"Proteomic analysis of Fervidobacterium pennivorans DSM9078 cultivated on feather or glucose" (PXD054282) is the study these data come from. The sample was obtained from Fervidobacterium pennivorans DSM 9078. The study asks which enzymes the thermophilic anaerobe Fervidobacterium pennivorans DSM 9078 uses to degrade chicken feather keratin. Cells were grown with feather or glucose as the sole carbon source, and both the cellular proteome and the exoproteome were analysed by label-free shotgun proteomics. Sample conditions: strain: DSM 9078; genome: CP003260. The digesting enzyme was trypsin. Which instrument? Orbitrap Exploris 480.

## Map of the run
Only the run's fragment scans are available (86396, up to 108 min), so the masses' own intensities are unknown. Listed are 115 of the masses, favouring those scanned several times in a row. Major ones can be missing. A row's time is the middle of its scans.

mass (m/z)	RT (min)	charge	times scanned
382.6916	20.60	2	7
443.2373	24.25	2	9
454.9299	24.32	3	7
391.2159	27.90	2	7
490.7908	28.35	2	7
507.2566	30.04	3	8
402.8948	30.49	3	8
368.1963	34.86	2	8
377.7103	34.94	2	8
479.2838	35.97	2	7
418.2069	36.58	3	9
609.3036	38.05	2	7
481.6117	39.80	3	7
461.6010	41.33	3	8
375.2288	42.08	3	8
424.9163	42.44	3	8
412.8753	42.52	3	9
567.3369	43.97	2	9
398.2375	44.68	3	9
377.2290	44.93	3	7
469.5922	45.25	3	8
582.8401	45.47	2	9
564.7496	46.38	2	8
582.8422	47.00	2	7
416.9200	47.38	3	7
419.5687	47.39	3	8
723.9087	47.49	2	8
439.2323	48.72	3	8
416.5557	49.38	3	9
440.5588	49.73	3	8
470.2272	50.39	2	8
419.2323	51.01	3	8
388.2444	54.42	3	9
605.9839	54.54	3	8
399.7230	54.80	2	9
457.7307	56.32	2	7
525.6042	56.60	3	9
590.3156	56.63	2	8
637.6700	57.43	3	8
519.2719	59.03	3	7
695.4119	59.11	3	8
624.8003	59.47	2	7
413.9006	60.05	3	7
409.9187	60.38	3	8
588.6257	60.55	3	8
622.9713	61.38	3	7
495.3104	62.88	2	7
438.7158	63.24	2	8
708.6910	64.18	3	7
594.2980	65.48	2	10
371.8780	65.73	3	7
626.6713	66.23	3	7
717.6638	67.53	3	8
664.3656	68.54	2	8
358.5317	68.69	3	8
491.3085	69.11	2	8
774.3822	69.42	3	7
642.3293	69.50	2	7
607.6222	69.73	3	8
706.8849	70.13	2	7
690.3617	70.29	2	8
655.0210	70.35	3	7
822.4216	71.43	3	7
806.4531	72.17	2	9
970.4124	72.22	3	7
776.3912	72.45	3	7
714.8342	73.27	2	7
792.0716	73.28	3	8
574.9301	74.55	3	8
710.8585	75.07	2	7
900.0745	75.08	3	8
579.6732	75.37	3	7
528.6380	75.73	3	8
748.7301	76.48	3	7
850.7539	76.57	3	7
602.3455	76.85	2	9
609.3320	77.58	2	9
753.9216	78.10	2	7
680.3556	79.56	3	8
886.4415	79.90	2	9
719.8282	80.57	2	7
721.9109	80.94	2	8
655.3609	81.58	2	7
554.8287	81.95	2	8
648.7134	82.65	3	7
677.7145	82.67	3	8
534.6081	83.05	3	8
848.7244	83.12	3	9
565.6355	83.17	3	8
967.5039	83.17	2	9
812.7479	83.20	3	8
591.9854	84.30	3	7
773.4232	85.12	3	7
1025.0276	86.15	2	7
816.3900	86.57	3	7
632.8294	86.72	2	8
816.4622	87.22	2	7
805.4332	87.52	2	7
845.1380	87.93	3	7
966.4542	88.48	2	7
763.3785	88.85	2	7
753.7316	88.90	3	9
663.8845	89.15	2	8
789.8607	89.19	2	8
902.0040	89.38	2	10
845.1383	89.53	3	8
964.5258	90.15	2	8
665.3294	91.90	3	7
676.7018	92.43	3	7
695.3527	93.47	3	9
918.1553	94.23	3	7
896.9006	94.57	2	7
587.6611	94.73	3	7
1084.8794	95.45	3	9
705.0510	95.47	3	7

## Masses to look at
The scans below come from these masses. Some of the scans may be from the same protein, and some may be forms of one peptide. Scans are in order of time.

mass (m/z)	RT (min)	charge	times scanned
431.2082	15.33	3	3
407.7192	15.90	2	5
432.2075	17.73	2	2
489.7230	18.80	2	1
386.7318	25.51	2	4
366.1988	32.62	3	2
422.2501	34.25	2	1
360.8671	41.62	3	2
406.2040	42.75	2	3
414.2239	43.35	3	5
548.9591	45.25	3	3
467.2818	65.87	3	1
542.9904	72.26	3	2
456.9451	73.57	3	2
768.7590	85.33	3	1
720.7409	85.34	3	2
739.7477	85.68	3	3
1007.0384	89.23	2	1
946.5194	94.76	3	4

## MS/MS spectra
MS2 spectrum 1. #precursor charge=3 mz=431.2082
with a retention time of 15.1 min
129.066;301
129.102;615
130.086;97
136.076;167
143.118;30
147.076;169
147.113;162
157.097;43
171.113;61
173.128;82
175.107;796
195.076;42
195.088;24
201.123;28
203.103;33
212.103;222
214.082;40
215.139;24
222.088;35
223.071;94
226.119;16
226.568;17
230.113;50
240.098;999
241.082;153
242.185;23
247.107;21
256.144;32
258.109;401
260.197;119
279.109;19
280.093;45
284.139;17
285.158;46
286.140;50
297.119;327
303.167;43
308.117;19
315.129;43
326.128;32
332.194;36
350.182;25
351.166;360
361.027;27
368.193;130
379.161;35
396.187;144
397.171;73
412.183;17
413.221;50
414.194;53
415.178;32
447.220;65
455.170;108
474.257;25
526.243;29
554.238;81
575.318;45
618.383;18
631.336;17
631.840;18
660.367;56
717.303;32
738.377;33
Peak assignments: 147.113 [y1], 332.194 [y3], 447.220 [y4], 575.318 [y5], 738.377 [y6], 195.088 [b2], 326.128 [b3], 455.170 [b4], 554.238 [b5], 717.303 [b6], 129.102 [y1-H2O], 130.086 [y1-NH3], 308.117 [b3-H2O], 414.194 [b7-H2O++], 526.243 [a5], 136.076 [imm Y]
Peptide matches:
* HGMEVYKDGQK [0.90]

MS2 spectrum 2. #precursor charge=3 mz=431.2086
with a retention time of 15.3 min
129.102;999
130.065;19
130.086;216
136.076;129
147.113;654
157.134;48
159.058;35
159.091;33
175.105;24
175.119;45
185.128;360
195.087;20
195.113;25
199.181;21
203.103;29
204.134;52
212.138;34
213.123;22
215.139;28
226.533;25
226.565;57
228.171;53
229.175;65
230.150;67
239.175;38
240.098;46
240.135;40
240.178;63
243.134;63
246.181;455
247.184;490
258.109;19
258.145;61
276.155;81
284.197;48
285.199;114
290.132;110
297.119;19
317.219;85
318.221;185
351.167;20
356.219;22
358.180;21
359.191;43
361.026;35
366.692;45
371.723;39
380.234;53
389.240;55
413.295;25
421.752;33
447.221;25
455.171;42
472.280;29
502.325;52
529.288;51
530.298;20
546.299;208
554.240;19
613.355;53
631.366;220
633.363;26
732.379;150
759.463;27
The same precursor as scan 1 and at about the same time. Recurring here: scan 1's b2, b4, b5, y1 and y4.
Peak assignments: 147.113 [y1], 447.221 [y4], 195.087 [b2], 455.171 [b4], 554.240 [b5], 129.102 [y1-H2O], 130.086 [y1-NH3], 258.145 [y2-NH3], 136.076 [imm Y]
Peptide matches:
* HGMEVYKDGQK [0.70]
* EC[Carbamidomethyl]C[Carbamidomethyl]DKPLLEK [0.05]
* something unlisted [0.25]

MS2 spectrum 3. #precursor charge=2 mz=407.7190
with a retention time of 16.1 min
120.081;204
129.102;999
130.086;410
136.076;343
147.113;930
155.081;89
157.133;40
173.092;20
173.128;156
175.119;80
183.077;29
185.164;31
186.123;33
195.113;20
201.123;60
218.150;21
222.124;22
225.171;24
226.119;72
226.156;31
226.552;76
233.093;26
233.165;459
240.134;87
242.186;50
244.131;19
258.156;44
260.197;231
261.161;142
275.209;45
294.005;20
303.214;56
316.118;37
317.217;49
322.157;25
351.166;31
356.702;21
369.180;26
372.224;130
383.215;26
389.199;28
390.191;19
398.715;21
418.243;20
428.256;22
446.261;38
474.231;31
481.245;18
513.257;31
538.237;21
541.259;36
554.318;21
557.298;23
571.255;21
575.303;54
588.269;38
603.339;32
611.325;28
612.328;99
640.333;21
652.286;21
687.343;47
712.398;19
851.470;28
Peak assignments: 147.113 [y1], 260.197 [y2], 317.217 [y3], 446.261 [y4], 575.303 [y5], 240.134 [b2], 369.180 [b3], 129.102 [y1-H2O], 130.086 [y1-NH3], 242.186 [y2-H2O], 557.298 [y5-H2O], 222.124 [b2-H2O], 351.166 [b3-H2O], 398.715 [p-H2O++]
Peptide matches:
* [Gln->pyro-Glu]-QKEEGLK [0.99]

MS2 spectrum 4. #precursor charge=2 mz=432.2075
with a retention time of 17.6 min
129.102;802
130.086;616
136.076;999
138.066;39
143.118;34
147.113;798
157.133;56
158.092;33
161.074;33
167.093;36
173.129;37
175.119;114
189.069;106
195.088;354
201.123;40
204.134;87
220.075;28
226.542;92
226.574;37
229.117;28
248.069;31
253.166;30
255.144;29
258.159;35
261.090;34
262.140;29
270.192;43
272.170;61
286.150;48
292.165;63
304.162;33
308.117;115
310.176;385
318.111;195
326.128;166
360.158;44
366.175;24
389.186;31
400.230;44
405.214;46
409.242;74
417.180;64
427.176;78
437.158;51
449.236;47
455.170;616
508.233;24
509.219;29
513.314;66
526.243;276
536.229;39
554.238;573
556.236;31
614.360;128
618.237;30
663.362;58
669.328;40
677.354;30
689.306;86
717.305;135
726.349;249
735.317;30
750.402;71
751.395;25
Compared with scan 1, the neutral mass is about 428.20 Da lighter. Recurring here: that scan's b2, b3, b4, b5, b6 and y1. Shifted by that mass: that scan's y6 to 310.176 (y2 here).
Peak assignments: 147.113 [y1], 310.176 [y2], 409.242 [y3], 669.328 [y5], 726.349 [y6], 195.088 [b2], 326.128 [b3], 455.170 [b4], 554.238 [b5], 717.305 [b6], 129.102 [y1-H2O], 130.086 [y1-NH3], 292.165 [y2-H2O], 308.117 [b3-H2O], 437.158 [b4-H2O], 536.229 [b5-H2O], 167.093 [a2], 427.176 [a4], 526.243 [a5], 689.306 [a6], 161.074 [internal GM-CO], 189.069 [internal GM], 201.123 [internal EV-CO], 229.117 [internal EV], 261.090 [internal ME], 318.111 [internal GME], 360.158 [internal MEV], 417.180 [internal GMEV], 136.076 [imm Y]
Peptide matches:
* HGMEVYK [0.99]

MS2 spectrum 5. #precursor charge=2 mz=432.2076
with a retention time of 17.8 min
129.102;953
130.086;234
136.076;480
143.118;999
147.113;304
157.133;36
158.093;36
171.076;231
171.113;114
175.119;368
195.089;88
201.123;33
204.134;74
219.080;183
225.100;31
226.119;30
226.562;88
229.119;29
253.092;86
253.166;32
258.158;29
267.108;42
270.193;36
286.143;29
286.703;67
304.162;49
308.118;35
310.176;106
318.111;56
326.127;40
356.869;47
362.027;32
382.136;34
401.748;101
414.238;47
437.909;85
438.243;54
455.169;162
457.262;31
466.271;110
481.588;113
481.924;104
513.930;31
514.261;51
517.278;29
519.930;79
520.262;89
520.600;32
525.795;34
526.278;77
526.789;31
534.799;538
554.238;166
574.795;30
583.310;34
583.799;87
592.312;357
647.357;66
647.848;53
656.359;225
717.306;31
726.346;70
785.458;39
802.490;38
Same precursor as scan 4 and at about the same time. Recurring here: that scan's b2, b3, b4, b5, b6, y1, y2 and y6.
Peak assignments: 147.113 [y1], 310.176 [y2], 726.346 [y6], 195.089 [b2], 326.127 [b3], 455.169 [b4], 554.238 [b5], 717.306 [b6], 129.102 [y1-H2O], 130.086 [y1-NH3], 308.118 [b3-H2O], 219.080 [b4-H2O++], 318.111 [internal GME], 136.076 [imm Y]
Peptide matches:
* HGMEVYK [0.99]

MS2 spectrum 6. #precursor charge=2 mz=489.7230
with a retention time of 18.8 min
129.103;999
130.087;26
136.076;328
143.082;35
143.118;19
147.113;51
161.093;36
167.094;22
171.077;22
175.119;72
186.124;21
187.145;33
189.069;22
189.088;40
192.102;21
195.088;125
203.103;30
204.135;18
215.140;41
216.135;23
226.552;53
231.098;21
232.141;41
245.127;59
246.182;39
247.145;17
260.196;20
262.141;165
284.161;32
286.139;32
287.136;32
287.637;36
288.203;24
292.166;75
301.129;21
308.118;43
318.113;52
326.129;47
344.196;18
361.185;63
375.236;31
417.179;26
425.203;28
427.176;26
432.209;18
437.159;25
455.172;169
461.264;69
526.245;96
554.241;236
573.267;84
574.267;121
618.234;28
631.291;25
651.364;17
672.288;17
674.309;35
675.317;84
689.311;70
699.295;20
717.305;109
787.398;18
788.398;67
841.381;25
Relative to scan 5, the neutral mass is about 115.03 Da heavier. Shared peaks include that scan's b2, b3, b4, b5 and b6. Shifted by that mass: scan 5's y1 to 262.141 (y2 here), y2 to 425.203 (y3 here), y6 to 841.381 (y7 here).
Peak assignments: 262.141 [y2], 425.203 [y3], 841.381 [y7], 195.088 [b2], 326.129 [b3], 455.172 [b4], 554.241 [b5], 717.305 [b6], 308.118 [b3-H2O], 437.159 [b4-H2O], 699.295 [b6-H2O], 167.094 [a2], 427.176 [a4], 526.245 [a5], 689.311 [a6], 318.113 [internal GME], 417.179 [internal GMEV], 136.076 [imm Y]
Peptide matches:
* HGMEVYKD [0.99]

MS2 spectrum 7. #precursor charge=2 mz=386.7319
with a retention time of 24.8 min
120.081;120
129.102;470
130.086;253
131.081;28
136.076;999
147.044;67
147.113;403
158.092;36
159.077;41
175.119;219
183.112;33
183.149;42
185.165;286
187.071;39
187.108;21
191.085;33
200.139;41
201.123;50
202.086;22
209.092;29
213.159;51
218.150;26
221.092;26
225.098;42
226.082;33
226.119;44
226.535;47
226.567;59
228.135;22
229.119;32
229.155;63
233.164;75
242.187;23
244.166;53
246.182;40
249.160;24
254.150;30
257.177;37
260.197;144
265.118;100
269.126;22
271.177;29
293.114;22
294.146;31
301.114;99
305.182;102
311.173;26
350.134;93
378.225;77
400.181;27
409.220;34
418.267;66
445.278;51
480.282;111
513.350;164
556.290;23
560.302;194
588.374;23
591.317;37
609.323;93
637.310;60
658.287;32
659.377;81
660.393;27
Peak assignments: 147.113 [y1], 260.197 [y2], 445.278 [y4], 560.302 [y5], 659.377 [y6], 213.159 [b2], 129.102 [y1-H2O], 130.086 [y1-NH3], 242.187 [y2-H2O], 609.323 [b6-NH3], 185.165 [a2], 301.114 [internal DAN], 400.181 [internal VDAN]
Peptide matches:
* LVDANIK [0.98]

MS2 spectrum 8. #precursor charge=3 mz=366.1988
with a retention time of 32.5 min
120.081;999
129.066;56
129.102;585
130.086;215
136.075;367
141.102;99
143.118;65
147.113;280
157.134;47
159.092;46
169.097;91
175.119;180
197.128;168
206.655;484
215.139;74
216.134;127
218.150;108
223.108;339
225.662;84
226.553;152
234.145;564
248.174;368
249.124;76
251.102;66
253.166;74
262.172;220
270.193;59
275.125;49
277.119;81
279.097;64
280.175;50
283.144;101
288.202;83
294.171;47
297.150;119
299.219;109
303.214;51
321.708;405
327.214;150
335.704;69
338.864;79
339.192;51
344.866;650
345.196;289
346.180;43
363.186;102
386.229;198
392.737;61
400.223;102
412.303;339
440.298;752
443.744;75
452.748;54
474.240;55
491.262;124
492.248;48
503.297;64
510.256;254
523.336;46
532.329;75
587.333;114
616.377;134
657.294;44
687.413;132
Peak assignments: 147.113 [y1], 234.145 [y2], 363.186 [y3], 510.256 [y4], 657.294 [y5], 492.248 [y8++], 270.193 [b2], 327.214 [b3], 440.298 [b4], 587.333 [b5], 294.171 [b5++], 129.102 [y1-H2O], 130.086 [y1-NH3], 216.134 [y2-H2O], 253.166 [b2-NH3], 523.336 [b5-CH4SO], 299.219 [a3], 412.303 [a4], 344.866 [p-CH4SO+++], 120.081 [imm F]
Peptide matches:
* LRGLM[Oxidation]FESK [0.99]

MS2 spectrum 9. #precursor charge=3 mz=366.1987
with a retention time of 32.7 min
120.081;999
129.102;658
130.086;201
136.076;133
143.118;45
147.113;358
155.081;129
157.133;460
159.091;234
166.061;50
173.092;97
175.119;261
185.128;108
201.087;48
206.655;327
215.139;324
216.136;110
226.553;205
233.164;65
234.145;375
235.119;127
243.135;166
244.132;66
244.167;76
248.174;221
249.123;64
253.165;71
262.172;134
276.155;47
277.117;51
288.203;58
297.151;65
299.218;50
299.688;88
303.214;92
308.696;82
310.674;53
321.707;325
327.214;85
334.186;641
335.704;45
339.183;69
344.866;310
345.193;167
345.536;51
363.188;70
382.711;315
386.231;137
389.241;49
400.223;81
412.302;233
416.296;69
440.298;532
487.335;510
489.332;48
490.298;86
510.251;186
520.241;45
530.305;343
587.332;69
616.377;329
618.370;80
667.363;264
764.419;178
Same precursor as scan 8 and at about the same time. Recurring here: that scan's b3, b4, b5, y1, y2, y3 and y4.
Peak assignments: 147.113 [y1], 234.145 [y2], 363.188 [y3], 510.251 [y4], 327.214 [b3], 440.298 [b4], 587.332 [b5], 129.102 [y1-H2O], 130.086 [y1-NH3], 216.136 [y2-H2O], 173.092 [y3-H2O++], 253.165 [b2-NH3], 299.218 [a3], 412.302 [a4], 344.866 [p-CH4SO+++], 120.081 [imm F]
Peptide matches:
* LRGLM[Oxidation]FESK [0.99]

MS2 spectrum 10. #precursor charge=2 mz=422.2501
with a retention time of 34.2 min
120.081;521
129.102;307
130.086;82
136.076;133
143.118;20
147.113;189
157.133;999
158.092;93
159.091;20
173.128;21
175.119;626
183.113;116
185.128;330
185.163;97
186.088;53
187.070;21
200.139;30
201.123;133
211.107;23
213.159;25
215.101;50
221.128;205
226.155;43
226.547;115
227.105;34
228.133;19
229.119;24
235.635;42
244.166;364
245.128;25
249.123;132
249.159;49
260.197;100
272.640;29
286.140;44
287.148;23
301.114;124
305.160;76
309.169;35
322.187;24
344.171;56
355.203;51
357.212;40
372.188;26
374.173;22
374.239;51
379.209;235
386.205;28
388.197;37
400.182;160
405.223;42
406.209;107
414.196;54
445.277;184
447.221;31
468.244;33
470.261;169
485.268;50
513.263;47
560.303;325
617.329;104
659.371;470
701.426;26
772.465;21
Relative to scan 7, the neutral mass is about 71.04 Da heavier. Shared peaks include that scan's y1, y2, y4, y5 and y6.
Peak assignments: 147.113 [y1], 260.197 [y2], 374.239 [y3], 445.277 [y4], 560.303 [y5], 659.371 [y6], 185.128 [b2], 470.261 [b5], 129.102 [y1-H2O], 130.086 [y1-NH3], 357.212 [y3-NH3], 157.133 [a2], 286.140 [internal VDA], 301.114 [internal DAN], 400.182 [internal VDAN], 414.196 [internal DANI]
Peptide matches:
* ALVDANIK [0.99]

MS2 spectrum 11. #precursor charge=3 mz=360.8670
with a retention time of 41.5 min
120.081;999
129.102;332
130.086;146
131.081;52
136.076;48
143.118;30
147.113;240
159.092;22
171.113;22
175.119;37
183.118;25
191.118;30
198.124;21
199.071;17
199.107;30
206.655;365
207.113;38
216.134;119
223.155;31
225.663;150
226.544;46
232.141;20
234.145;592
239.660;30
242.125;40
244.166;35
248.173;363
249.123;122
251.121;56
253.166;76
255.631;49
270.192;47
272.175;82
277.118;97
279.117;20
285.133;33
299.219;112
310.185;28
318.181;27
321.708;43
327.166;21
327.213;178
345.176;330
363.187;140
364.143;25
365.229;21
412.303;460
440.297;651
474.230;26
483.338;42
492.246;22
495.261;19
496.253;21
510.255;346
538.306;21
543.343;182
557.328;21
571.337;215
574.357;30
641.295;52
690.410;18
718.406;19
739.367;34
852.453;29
Relative to scan 9, this peptide measures about 16.00 Da lighter. Shared peaks include scan 9's b3, b4, y1, y2, y3 and y4. Moved by the same mass: that scan's b5 to 571.337.
Peak assignments: 147.113 [y1], 234.145 [y2], 363.187 [y3], 510.255 [y4], 255.631 [y4++], 641.295 [y5], 270.192 [b2], 327.213 [b3], 440.297 [b4], 571.337 [b5], 718.406 [b6], 129.102 [y1-H2O], 130.086 [y1-NH3], 216.134 [y2-H2O], 345.176 [y3-H2O], 492.246 [y4-H2O], 253.166 [b2-NH3], 310.185 [b3-NH3], 299.219 [a3], 412.303 [a4], 543.343 [a5], 690.410 [a6], 143.118 [internal GL-CO], 171.113 [internal GL], 249.123 [internal FE-CO], 251.121 [internal MF-CO], 277.118 [internal FE], 279.117 [internal MF], 120.081 [imm F]
Peptide matches:
* LRGLMFESK [0.99]

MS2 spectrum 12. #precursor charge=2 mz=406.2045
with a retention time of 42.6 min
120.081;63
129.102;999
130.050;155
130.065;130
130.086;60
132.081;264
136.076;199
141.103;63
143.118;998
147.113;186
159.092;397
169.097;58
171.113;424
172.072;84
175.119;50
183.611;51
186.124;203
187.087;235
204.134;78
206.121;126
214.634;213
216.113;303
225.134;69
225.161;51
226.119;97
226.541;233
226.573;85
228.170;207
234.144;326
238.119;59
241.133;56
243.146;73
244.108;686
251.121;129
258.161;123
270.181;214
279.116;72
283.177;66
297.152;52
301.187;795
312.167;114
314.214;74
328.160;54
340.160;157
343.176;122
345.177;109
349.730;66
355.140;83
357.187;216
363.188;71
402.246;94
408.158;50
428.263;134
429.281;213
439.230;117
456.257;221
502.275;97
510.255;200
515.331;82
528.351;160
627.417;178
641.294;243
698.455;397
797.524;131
Relative to scan 11, this peptide measures about 269.18 Da lighter. Shared peaks include scan 11's y1, y2, y3, y4 and y5. Moved by the same mass: that scan's b4 to 171.113 (b2 here).
Peak assignments: 147.113 [y1], 234.144 [y2], 363.188 [y3], 510.255 [y4], 641.294 [y5], 171.113 [b2], 129.102 [y1-H2O], 130.086 [y1-NH3], 345.177 [y3-H2O], 143.118 [a2], 408.158 [internal MFE], 120.081 [imm F]
Peptide matches:
* GLMFESK [0.98]

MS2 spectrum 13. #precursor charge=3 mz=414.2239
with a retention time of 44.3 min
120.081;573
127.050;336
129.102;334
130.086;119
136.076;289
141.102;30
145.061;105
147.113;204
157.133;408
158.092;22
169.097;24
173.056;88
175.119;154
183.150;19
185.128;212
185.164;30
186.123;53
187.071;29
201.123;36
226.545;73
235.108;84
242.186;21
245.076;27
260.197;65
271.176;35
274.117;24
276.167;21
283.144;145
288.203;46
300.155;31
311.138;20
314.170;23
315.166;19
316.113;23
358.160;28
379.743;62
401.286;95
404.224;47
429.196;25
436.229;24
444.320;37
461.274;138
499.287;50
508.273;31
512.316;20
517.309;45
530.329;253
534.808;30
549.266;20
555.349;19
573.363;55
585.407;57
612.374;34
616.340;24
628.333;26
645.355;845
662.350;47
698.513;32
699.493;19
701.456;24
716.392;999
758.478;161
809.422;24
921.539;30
Peak assignments: 147.113 [y1], 260.197 [y2], 444.320 [y4], 573.363 [y5], 701.456 [y6], 758.478 [y7], 379.743 [y7++], 921.539 [y8], 461.274 [y8++], 534.808 [y9++], 173.056 [b2], 129.102 [y1-H2O], 130.086 [y1-NH3], 242.186 [y2-H2O], 555.349 [y5-H2O], 145.061 [a2], 314.170 [internal EAL], 315.166 [internal GKE], 120.081 [imm F], 136.076 [imm Y]
Peptide matches:
* GDFYGKEALLK [0.99]

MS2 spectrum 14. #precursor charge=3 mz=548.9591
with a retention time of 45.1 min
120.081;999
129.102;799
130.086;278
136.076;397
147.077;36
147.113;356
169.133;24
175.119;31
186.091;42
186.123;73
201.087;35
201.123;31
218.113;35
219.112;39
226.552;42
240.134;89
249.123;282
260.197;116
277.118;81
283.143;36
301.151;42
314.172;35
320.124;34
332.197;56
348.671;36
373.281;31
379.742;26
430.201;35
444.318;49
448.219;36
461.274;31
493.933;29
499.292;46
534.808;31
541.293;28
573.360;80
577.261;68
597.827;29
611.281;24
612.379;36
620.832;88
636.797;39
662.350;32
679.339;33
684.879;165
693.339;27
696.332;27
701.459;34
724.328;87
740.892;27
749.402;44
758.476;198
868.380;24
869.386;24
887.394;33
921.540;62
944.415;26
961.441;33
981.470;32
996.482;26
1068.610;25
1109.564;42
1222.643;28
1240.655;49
Compared with scan 13, the neutral mass is about 404.21 Da heavier. Shared peaks include scan 13's y4, y5, y6, y7, y7++, y8, y8++ and y9++. Moved by the same mass: scan 13's b2 to 577.261 (b5 here).
Peak assignments: 147.113 [y1], 260.197 [y2], 373.281 [y3], 444.318 [y4], 573.360 [y5], 701.459 [y6], 758.476 [y7], 379.742 [y7++], 921.540 [y8], 461.274 [y8++], 1068.610 [y9], 534.808 [y9++], 1240.655 [y11], 620.832 [y11++], 684.879 [y12++], 749.402 [y13++], 277.118 [b2], 577.261 [b5], 724.328 [b6], 887.394 [b7], 944.415 [b8], 636.797 [b11++], 693.339 [b12++], 129.102 [y1-H2O], 130.086 [y1-NH3], 1222.643 [y11-H2O], 869.386 [b7-H2O], 249.123 [a2], 696.332 [a6], 186.123 [internal KG], 201.087 [internal EA], 301.151 [internal KGD], 314.172 [internal EAL], 320.124 [internal GDF], 448.219 [internal KGDF], 120.081 [imm F], 136.076 [imm Y]
Peptide matches:
* FEKGDFYGKEALLK [0.99]

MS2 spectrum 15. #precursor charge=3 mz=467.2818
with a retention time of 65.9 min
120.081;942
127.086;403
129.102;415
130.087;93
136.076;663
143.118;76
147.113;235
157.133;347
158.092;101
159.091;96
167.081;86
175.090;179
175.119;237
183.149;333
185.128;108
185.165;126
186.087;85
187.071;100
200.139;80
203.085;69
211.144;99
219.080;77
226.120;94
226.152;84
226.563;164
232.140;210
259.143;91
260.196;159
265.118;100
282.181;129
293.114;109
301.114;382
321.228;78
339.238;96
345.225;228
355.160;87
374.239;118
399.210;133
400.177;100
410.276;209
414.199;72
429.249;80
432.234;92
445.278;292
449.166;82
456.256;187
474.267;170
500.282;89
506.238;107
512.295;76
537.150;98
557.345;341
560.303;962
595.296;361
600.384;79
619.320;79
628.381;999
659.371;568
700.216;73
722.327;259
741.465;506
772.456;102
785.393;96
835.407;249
Compared with scan 10, this peptide measures about 556.34 Da heavier. Recurring here: scan 10's y1, y2, y3, y4, y5 and y6. Shifted by that mass: that scan's b2 to 741.465 (b7 here).
Peak assignments: 147.113 [y1], 260.196 [y2], 374.239 [y3], 445.278 [y4], 560.303 [y5], 659.371 [y6], 772.456 [y7], 226.152 [b2], 339.238 [b3], 410.276 [b4], 557.345 [b5], 628.381 [b6], 741.465 [b7], 129.102 [y1-H2O], 130.087 [y1-NH3], 321.228 [b3-H2O], 600.384 [a6], 157.133 [internal IA-CO], 158.092 [internal AN-CO], 183.149 [internal PI-CO], 185.128 [internal IA], 186.087 [internal AN], 187.071 [internal DA], 211.144 [internal PI], 282.181 [internal PIA], 301.114 [internal DAN], 414.199 [internal DANI], 429.249 [internal PIAF], 500.282 [internal PIAFA], 120.081 [imm F]
Peptide matches:
* KPIAFALVDANIK [0.99]

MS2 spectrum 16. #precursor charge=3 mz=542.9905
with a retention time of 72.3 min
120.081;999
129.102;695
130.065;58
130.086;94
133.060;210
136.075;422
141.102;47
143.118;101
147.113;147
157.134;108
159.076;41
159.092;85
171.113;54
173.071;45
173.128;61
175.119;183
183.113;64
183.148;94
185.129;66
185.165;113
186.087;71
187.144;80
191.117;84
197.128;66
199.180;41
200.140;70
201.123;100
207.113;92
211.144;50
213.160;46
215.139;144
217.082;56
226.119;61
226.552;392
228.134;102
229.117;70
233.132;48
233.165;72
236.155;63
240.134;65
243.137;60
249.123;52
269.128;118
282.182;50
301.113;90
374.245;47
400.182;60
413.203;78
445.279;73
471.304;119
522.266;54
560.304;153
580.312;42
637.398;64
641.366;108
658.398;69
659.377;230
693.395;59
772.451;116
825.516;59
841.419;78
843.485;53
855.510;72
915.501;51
Relative to scan 15, the neutral mass is about 227.13 Da heavier. Recurring here: that scan's y1, y3, y4, y5, y6 and y7. Shifted by that mass: scan 15's b4 to 637.398 (b6 here), b6 to 855.510 (b8 here).
Peak assignments: 147.113 [y1], 374.245 [y3], 445.279 [y4], 560.304 [y5], 659.377 [y6], 772.451 [y7], 843.485 [y8], 228.134 [b2], 637.398 [b6], 855.510 [b8], 129.102 [y1-H2O], 130.086 [y1-NH3], 641.366 [y6-H2O], 200.140 [a2], 282.182 [internal PIA], 301.113 [internal DAN], 400.182 [internal VDAN], 120.081 [imm F]
Peptide matches:
* LNKPIAFALVDANIK [0.99]

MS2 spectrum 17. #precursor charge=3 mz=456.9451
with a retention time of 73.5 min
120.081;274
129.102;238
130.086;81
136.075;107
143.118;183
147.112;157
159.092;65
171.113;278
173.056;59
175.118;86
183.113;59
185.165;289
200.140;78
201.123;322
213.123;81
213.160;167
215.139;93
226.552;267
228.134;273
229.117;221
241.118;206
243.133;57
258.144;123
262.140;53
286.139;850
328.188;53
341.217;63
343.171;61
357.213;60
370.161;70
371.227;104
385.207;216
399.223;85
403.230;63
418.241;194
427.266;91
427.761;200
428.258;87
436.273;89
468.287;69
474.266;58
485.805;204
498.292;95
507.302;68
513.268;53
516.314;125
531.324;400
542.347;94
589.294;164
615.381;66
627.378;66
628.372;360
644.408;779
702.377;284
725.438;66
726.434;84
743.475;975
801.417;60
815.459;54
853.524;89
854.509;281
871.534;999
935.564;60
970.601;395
Peak assignments: 147.112 [y1], 262.140 [y2], 418.241 [y3], 531.324 [y4], 644.408 [y5], 743.475 [y6], 871.534 [y7], 436.273 [y7++], 970.601 [y8], 485.805 [y8++], 542.347 [y9++], 628.372 [y11++], 171.113 [b2], 286.139 [b3], 399.223 [b4], 498.292 [b5], 129.102 [y1-H2O], 130.086 [y1-NH3], 627.378 [y5-NH3], 853.524 [y7-H2O], 854.509 [y7-NH3], 427.266 [y7-H2O++], 427.761 [y7-NH3++], 143.118 [a2], 258.144 [a3], 371.227 [a4], 173.056 [internal GD], 185.165 [internal IV-CO], 200.140 [internal VQ-CO], 201.123 [internal DI-CO], 213.160 [internal IV], 228.134 [internal VQ], 229.117 [internal DI], 328.188 [internal DIV], 341.217 [internal IVQ], 385.207 [internal GDIV]
Peptide matches:
* LGDIVQVLIRDK [0.99]

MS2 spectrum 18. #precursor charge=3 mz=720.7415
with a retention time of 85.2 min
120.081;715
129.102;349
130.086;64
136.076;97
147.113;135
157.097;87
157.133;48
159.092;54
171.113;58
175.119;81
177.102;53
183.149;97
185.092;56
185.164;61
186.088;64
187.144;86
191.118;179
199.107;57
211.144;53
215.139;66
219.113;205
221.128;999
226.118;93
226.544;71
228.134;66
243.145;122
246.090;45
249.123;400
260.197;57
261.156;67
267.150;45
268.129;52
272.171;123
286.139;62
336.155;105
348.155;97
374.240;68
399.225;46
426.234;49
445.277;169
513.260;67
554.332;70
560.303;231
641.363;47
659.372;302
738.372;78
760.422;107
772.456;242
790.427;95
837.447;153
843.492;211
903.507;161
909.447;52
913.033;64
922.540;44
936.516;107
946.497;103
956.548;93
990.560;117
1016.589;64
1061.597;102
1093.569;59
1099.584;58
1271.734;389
Relative to scan 16, the neutral mass is about 533.25 Da heavier. Recurring here: that scan's y1, y3, y4, y5, y6, y7 and y8.
Peak assignments: 147.113 [y1], 260.197 [y2], 374.240 [y3], 445.277 [y4], 560.303 [y5], 659.372 [y6], 772.456 [y7], 843.492 [y8], 990.560 [y9], 1061.597 [y10], 1271.734 [y12], 913.033 [y17++], 956.548 [y18++], 249.123 [b2], 336.155 [b3], 129.102 [y1-H2O], 130.086 [y1-NH3], 641.363 [y6-H2O], 221.128 [a2], 157.097 [internal SP-CO], 171.113 [internal PT-CO], 183.149 [internal PI-CO], 185.092 [internal SP], 186.088 [internal AN], 187.144 [internal TL-CO], 191.118 [internal AF-CO], 199.107 [internal PT], 211.144 [internal PI], 215.139 [internal TL], 219.113 [internal AF], 228.134 [internal LN], 243.145 [internal NK], 268.129 [internal SPT-H2O], 286.139 [internal SPT], 399.225 [internal SPTL], 426.234 [internal PTLN], 554.332 [internal PTLNK], 120.081 [imm F]
Peptide matches:
* TFSPTLNKPIAFALVDANIK [0.99]

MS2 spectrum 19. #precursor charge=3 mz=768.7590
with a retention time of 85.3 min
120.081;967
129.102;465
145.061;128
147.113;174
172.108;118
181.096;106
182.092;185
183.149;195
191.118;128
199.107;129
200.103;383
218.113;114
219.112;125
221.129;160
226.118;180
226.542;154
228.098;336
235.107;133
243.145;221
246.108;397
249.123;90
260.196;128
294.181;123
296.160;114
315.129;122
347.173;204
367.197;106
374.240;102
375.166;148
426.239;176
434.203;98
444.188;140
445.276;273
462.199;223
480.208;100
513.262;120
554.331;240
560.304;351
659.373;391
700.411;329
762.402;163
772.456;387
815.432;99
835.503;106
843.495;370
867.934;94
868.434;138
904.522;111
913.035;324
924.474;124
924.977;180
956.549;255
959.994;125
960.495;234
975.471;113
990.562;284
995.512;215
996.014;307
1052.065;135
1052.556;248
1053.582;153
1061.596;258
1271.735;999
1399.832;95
Against scan 18, the neutral mass is about 144.05 Da heavier. Shared peaks include scan 18's y6, y7, y8, y9, y10, y12, y17++ and y18++. Moved by the same mass: scan 18's b3 to 480.208 (b5 here).
Peak assignments: 147.113 [y1], 260.196 [y2], 374.240 [y3], 445.276 [y4], 560.304 [y5], 659.373 [y6], 772.456 [y7], 843.495 [y8], 990.562 [y9], 1061.596 [y10], 1271.735 [y12], 1399.832 [y13], 913.035 [y17++], 956.549 [y18++], 145.061 [b2], 246.108 [b3], 480.208 [b5], 129.102 [y1-H2O], 904.522 [y17-NH3++], 228.098 [b3-H2O], 375.166 [b4-H2O], 462.199 [b5-H2O], 218.113 [a3], 181.096 [internal PT-H2O], 191.118 [internal AF-CO], 199.107 [internal PT], 219.112 [internal AF], 221.129 [internal TF-CO], 235.107 [internal FS], 243.145 [internal NK], 249.123 [internal TF], 554.331 [internal PTLNK], 120.081 [imm F]
Peptide matches:
* SGTFSPTLNKPIAFALVDANIK [0.99]

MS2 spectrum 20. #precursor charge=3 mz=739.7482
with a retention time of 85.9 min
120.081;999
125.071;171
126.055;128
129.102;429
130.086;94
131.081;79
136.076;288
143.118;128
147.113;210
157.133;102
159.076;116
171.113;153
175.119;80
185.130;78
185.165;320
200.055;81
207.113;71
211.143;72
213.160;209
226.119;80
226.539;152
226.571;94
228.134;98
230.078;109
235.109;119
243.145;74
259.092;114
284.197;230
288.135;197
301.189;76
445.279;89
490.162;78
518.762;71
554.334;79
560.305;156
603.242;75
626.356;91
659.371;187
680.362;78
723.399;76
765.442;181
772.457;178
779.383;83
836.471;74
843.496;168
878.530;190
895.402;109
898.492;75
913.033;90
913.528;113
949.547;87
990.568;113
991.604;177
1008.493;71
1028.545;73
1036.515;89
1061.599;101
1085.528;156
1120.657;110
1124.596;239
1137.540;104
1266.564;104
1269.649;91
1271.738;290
Against scan 18, the neutral mass is about 57.02 Da heavier. Shared peaks include scan 18's y5, y6, y7, y8, y9, y10, y12 and y17++.
Peak assignments: 147.113 [y1], 445.279 [y4], 560.305 [y5], 659.371 [y6], 772.457 [y7], 843.496 [y8], 990.568 [y9], 1061.599 [y10], 1271.738 [y12], 913.033 [y17++], 159.076 [b2], 723.399 [b14++], 129.102 [y1-H2O], 130.086 [y1-NH3], 288.135 [b3-H2O], 131.081 [a2], 284.197 [internal ALV], 554.334 [internal PTLNK], 120.081 [imm F], 913.528 [y17++ iso1]
Peptide matches:
* GTFSPTLNKPIAFALVDANIK [0.99]

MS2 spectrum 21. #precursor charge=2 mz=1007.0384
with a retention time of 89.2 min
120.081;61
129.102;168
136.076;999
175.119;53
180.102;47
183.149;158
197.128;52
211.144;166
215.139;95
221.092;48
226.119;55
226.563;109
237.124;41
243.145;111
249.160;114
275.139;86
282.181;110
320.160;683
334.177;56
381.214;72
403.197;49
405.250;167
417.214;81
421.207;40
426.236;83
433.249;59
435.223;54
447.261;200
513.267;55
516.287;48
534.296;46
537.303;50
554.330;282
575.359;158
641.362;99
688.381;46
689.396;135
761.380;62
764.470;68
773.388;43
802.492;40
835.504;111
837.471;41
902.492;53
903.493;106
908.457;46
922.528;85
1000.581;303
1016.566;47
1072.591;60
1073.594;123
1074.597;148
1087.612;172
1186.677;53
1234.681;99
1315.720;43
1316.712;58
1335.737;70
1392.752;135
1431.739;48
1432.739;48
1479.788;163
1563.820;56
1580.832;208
Peak assignments: 237.124 [y2], 447.261 [y4], 575.359 [y5], 689.396 [y6], 802.492 [y7], 1000.581 [y9], 1087.612 [y10], 1234.681 [y11], 1335.737 [y12], 1392.752 [y13], 1479.788 [y14], 1580.832 [y15], 320.160 [b3], 433.249 [b4], 534.296 [b5], 1563.820 [y15-NH3], 516.287 [b5-H2O], 761.380 [b8-H2O], 908.457 [b9-H2O], 129.102 [a2], 405.250 [a4], 183.149 [internal PI-CO], 197.128 [internal IT-H2O], 211.144 [internal PI], 215.139 [internal IT], 221.092 [internal GY], 243.145 [internal NK], 282.181 [internal PIA], 334.177 [internal GYI], 426.236 [internal PTLN], 435.223 [internal GYIT], 554.330 [internal PTLNK], 120.081 [imm F], 136.076 [imm Y]
Peptide matches:
* VGYITSGTFSPTLNKPIAF [0.99]

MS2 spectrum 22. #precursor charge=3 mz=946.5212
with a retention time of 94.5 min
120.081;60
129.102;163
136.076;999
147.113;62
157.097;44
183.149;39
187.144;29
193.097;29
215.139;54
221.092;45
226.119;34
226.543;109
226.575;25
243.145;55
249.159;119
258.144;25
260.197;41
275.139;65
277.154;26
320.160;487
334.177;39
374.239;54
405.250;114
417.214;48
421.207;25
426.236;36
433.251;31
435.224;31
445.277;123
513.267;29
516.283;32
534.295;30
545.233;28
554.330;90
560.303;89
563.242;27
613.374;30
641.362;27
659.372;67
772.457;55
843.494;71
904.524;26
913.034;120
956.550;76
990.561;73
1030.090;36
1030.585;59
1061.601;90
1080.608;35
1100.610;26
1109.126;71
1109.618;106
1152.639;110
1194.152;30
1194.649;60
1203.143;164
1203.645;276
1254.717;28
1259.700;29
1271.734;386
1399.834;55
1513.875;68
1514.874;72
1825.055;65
Against scan 19, the neutral mass is about 533.29 Da heavier. Recurring here: that scan's y7, y8, y9, y10, y12, y13, y17++ and y18++.
Peak assignments: 147.113 [y1], 260.197 [y2], 374.239 [y3], 445.277 [y4], 560.303 [y5], 659.372 [y6], 772.457 [y7], 843.494 [y8], 990.561 [y9], 1061.601 [y10], 1271.734 [y12], 1399.834 [y13], 1513.875 [y14], 1825.055 [y17], 913.034 [y17++], 956.550 [y18++], 1030.090 [y19++], 1080.608 [y20++], 1109.126 [y21++], 1152.639 [y22++], 1259.700 [y24++], 157.097 [b2], 320.160 [b3], 534.295 [b5], 641.362 [y6-H2O], 1254.717 [y12-NH3], 904.524 [y17-NH3++], 1100.610 [y21-NH3++], 1194.152 [y23-H2O++], 1194.649 [y23-NH3++], 516.283 [b5-H2O], 129.102 [a2], 187.144 [internal IT-CO], 193.097 [internal GY-CO], 215.139 [internal IT], 221.092 [internal GY], 243.145 [internal NK], 249.159 [internal YI-CO], 277.154 [internal YI], 334.177 [internal GYI], 426.236 [internal PTLN], 435.224 [internal GYIT], 554.330 [internal PTLNK], 613.374 [internal PIAFAL], 120.081 [imm F], 136.076 [imm Y], 1030.585 [y19++ iso1], 1109.618 [y21++ iso1], 1514.874 [y14 iso1]
Peptide matches:
* VGYITSGTFSPTLNKPIAFALVDANIK [0.99]

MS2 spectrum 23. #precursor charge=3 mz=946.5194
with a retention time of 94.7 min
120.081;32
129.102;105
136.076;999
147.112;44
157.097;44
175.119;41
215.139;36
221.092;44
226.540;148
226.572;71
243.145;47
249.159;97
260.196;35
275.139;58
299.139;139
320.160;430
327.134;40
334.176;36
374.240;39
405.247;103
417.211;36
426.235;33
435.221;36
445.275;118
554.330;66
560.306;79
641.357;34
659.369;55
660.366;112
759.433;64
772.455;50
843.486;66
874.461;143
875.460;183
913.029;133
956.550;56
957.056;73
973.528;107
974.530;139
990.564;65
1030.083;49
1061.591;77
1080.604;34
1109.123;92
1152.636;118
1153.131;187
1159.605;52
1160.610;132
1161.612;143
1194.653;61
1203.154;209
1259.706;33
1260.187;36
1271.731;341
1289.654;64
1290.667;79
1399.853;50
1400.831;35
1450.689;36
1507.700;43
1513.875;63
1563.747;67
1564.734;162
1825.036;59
The same precursor as scan 22 and at about the same time. Shared peaks include that scan's y17, y17++, y18++, y19++, y20++, y21++, y22++ and y24++.
Peak assignments: 147.112 [y1], 260.196 [y2], 374.240 [y3], 445.275 [y4], 560.306 [y5], 659.369 [y6], 772.455 [y7], 843.486 [y8], 990.564 [y9], 1061.591 [y10], 1271.731 [y12], 1513.875 [y14], 1825.036 [y17], 913.029 [y17++], 956.550 [y18++], 1030.083 [y19++], 1080.604 [y20++], 1109.123 [y21++], 1152.636 [y22++], 1203.154 [y23++], 1259.706 [y24++], 157.097 [b2], 320.160 [b3], 641.357 [y6-H2O], 973.528 [y9-NH3], 1194.653 [y23-NH3++], 129.102 [a2], 215.139 [internal IT], 221.092 [internal GY], 243.145 [internal NK], 334.176 [internal GYI], 426.235 [internal PTLN], 435.221 [internal GYIT], 554.330 [internal PTLNK], 120.081 [imm F], 136.076 [imm Y], 957.056 [y18++ iso1], 1153.131 [y22++ iso1]
Peptide matches:
* VGYITSGTFSPTLNKPIAFALVDANIK [0.99]
Further peaks fit a co-eluting peptide: YYGGC[Carbamidomethyl]EWVDVAETLAR, 2+, precursor 944.93. Ions: 175.119 [y1], 327.134 [b2], 660.366 [y6], 759.433 [y7], 874.461 [y8], 1159.605 [y10]

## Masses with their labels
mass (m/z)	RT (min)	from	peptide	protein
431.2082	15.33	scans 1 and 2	HGMEVYKDGQK	gcvT
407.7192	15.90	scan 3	[Gln->pyro-Glu]-QKEEGLK	gcvT
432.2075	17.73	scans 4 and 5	HGMEVYK	gcvT
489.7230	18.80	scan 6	HGMEVYKD	gcvT
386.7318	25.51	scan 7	LVDANIK	gcvT
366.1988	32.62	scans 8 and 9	LRGLM[Oxidation]FESK	gcvT
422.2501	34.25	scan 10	ALVDANIK	gcvT
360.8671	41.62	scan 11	LRGLMFESK	gcvT
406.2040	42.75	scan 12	GLMFESK	gcvT
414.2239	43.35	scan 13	GDFYGKEALLK	gcvT
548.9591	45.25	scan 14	FEKGDFYGKEALLK	gcvT
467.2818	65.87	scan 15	KPIAFALVDANIK	gcvT
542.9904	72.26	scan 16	LNKPIAFALVDANIK	gcvT
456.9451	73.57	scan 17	LGDIVQVLIRDK	gcvT
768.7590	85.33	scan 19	SGTFSPTLNKPIAFALVDANIK	gcvT
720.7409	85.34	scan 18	TFSPTLNKPIAFALVDANIK	gcvT
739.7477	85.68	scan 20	GTFSPTLNKPIAFALVDANIK	gcvT
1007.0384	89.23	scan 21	VGYITSGTFSPTLNKPIAF	gcvT
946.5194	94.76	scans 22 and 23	VGYITSGTFSPTLNKPIAFALVDANIK	gcvT

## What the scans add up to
- Scans 1, 3, 4, 5, 6, 7, 8, 9, 10, 11, 12, 13, 14, 15, 16, 17, 18, 19, 20, 21, 22 and 23: 18 peptides of Aminomethyltransferase (gcvT, H9UCE8). These scans cover residues 350-370, 373-381 and 386-435 of its 455 residues. Scan 2 may belong here too.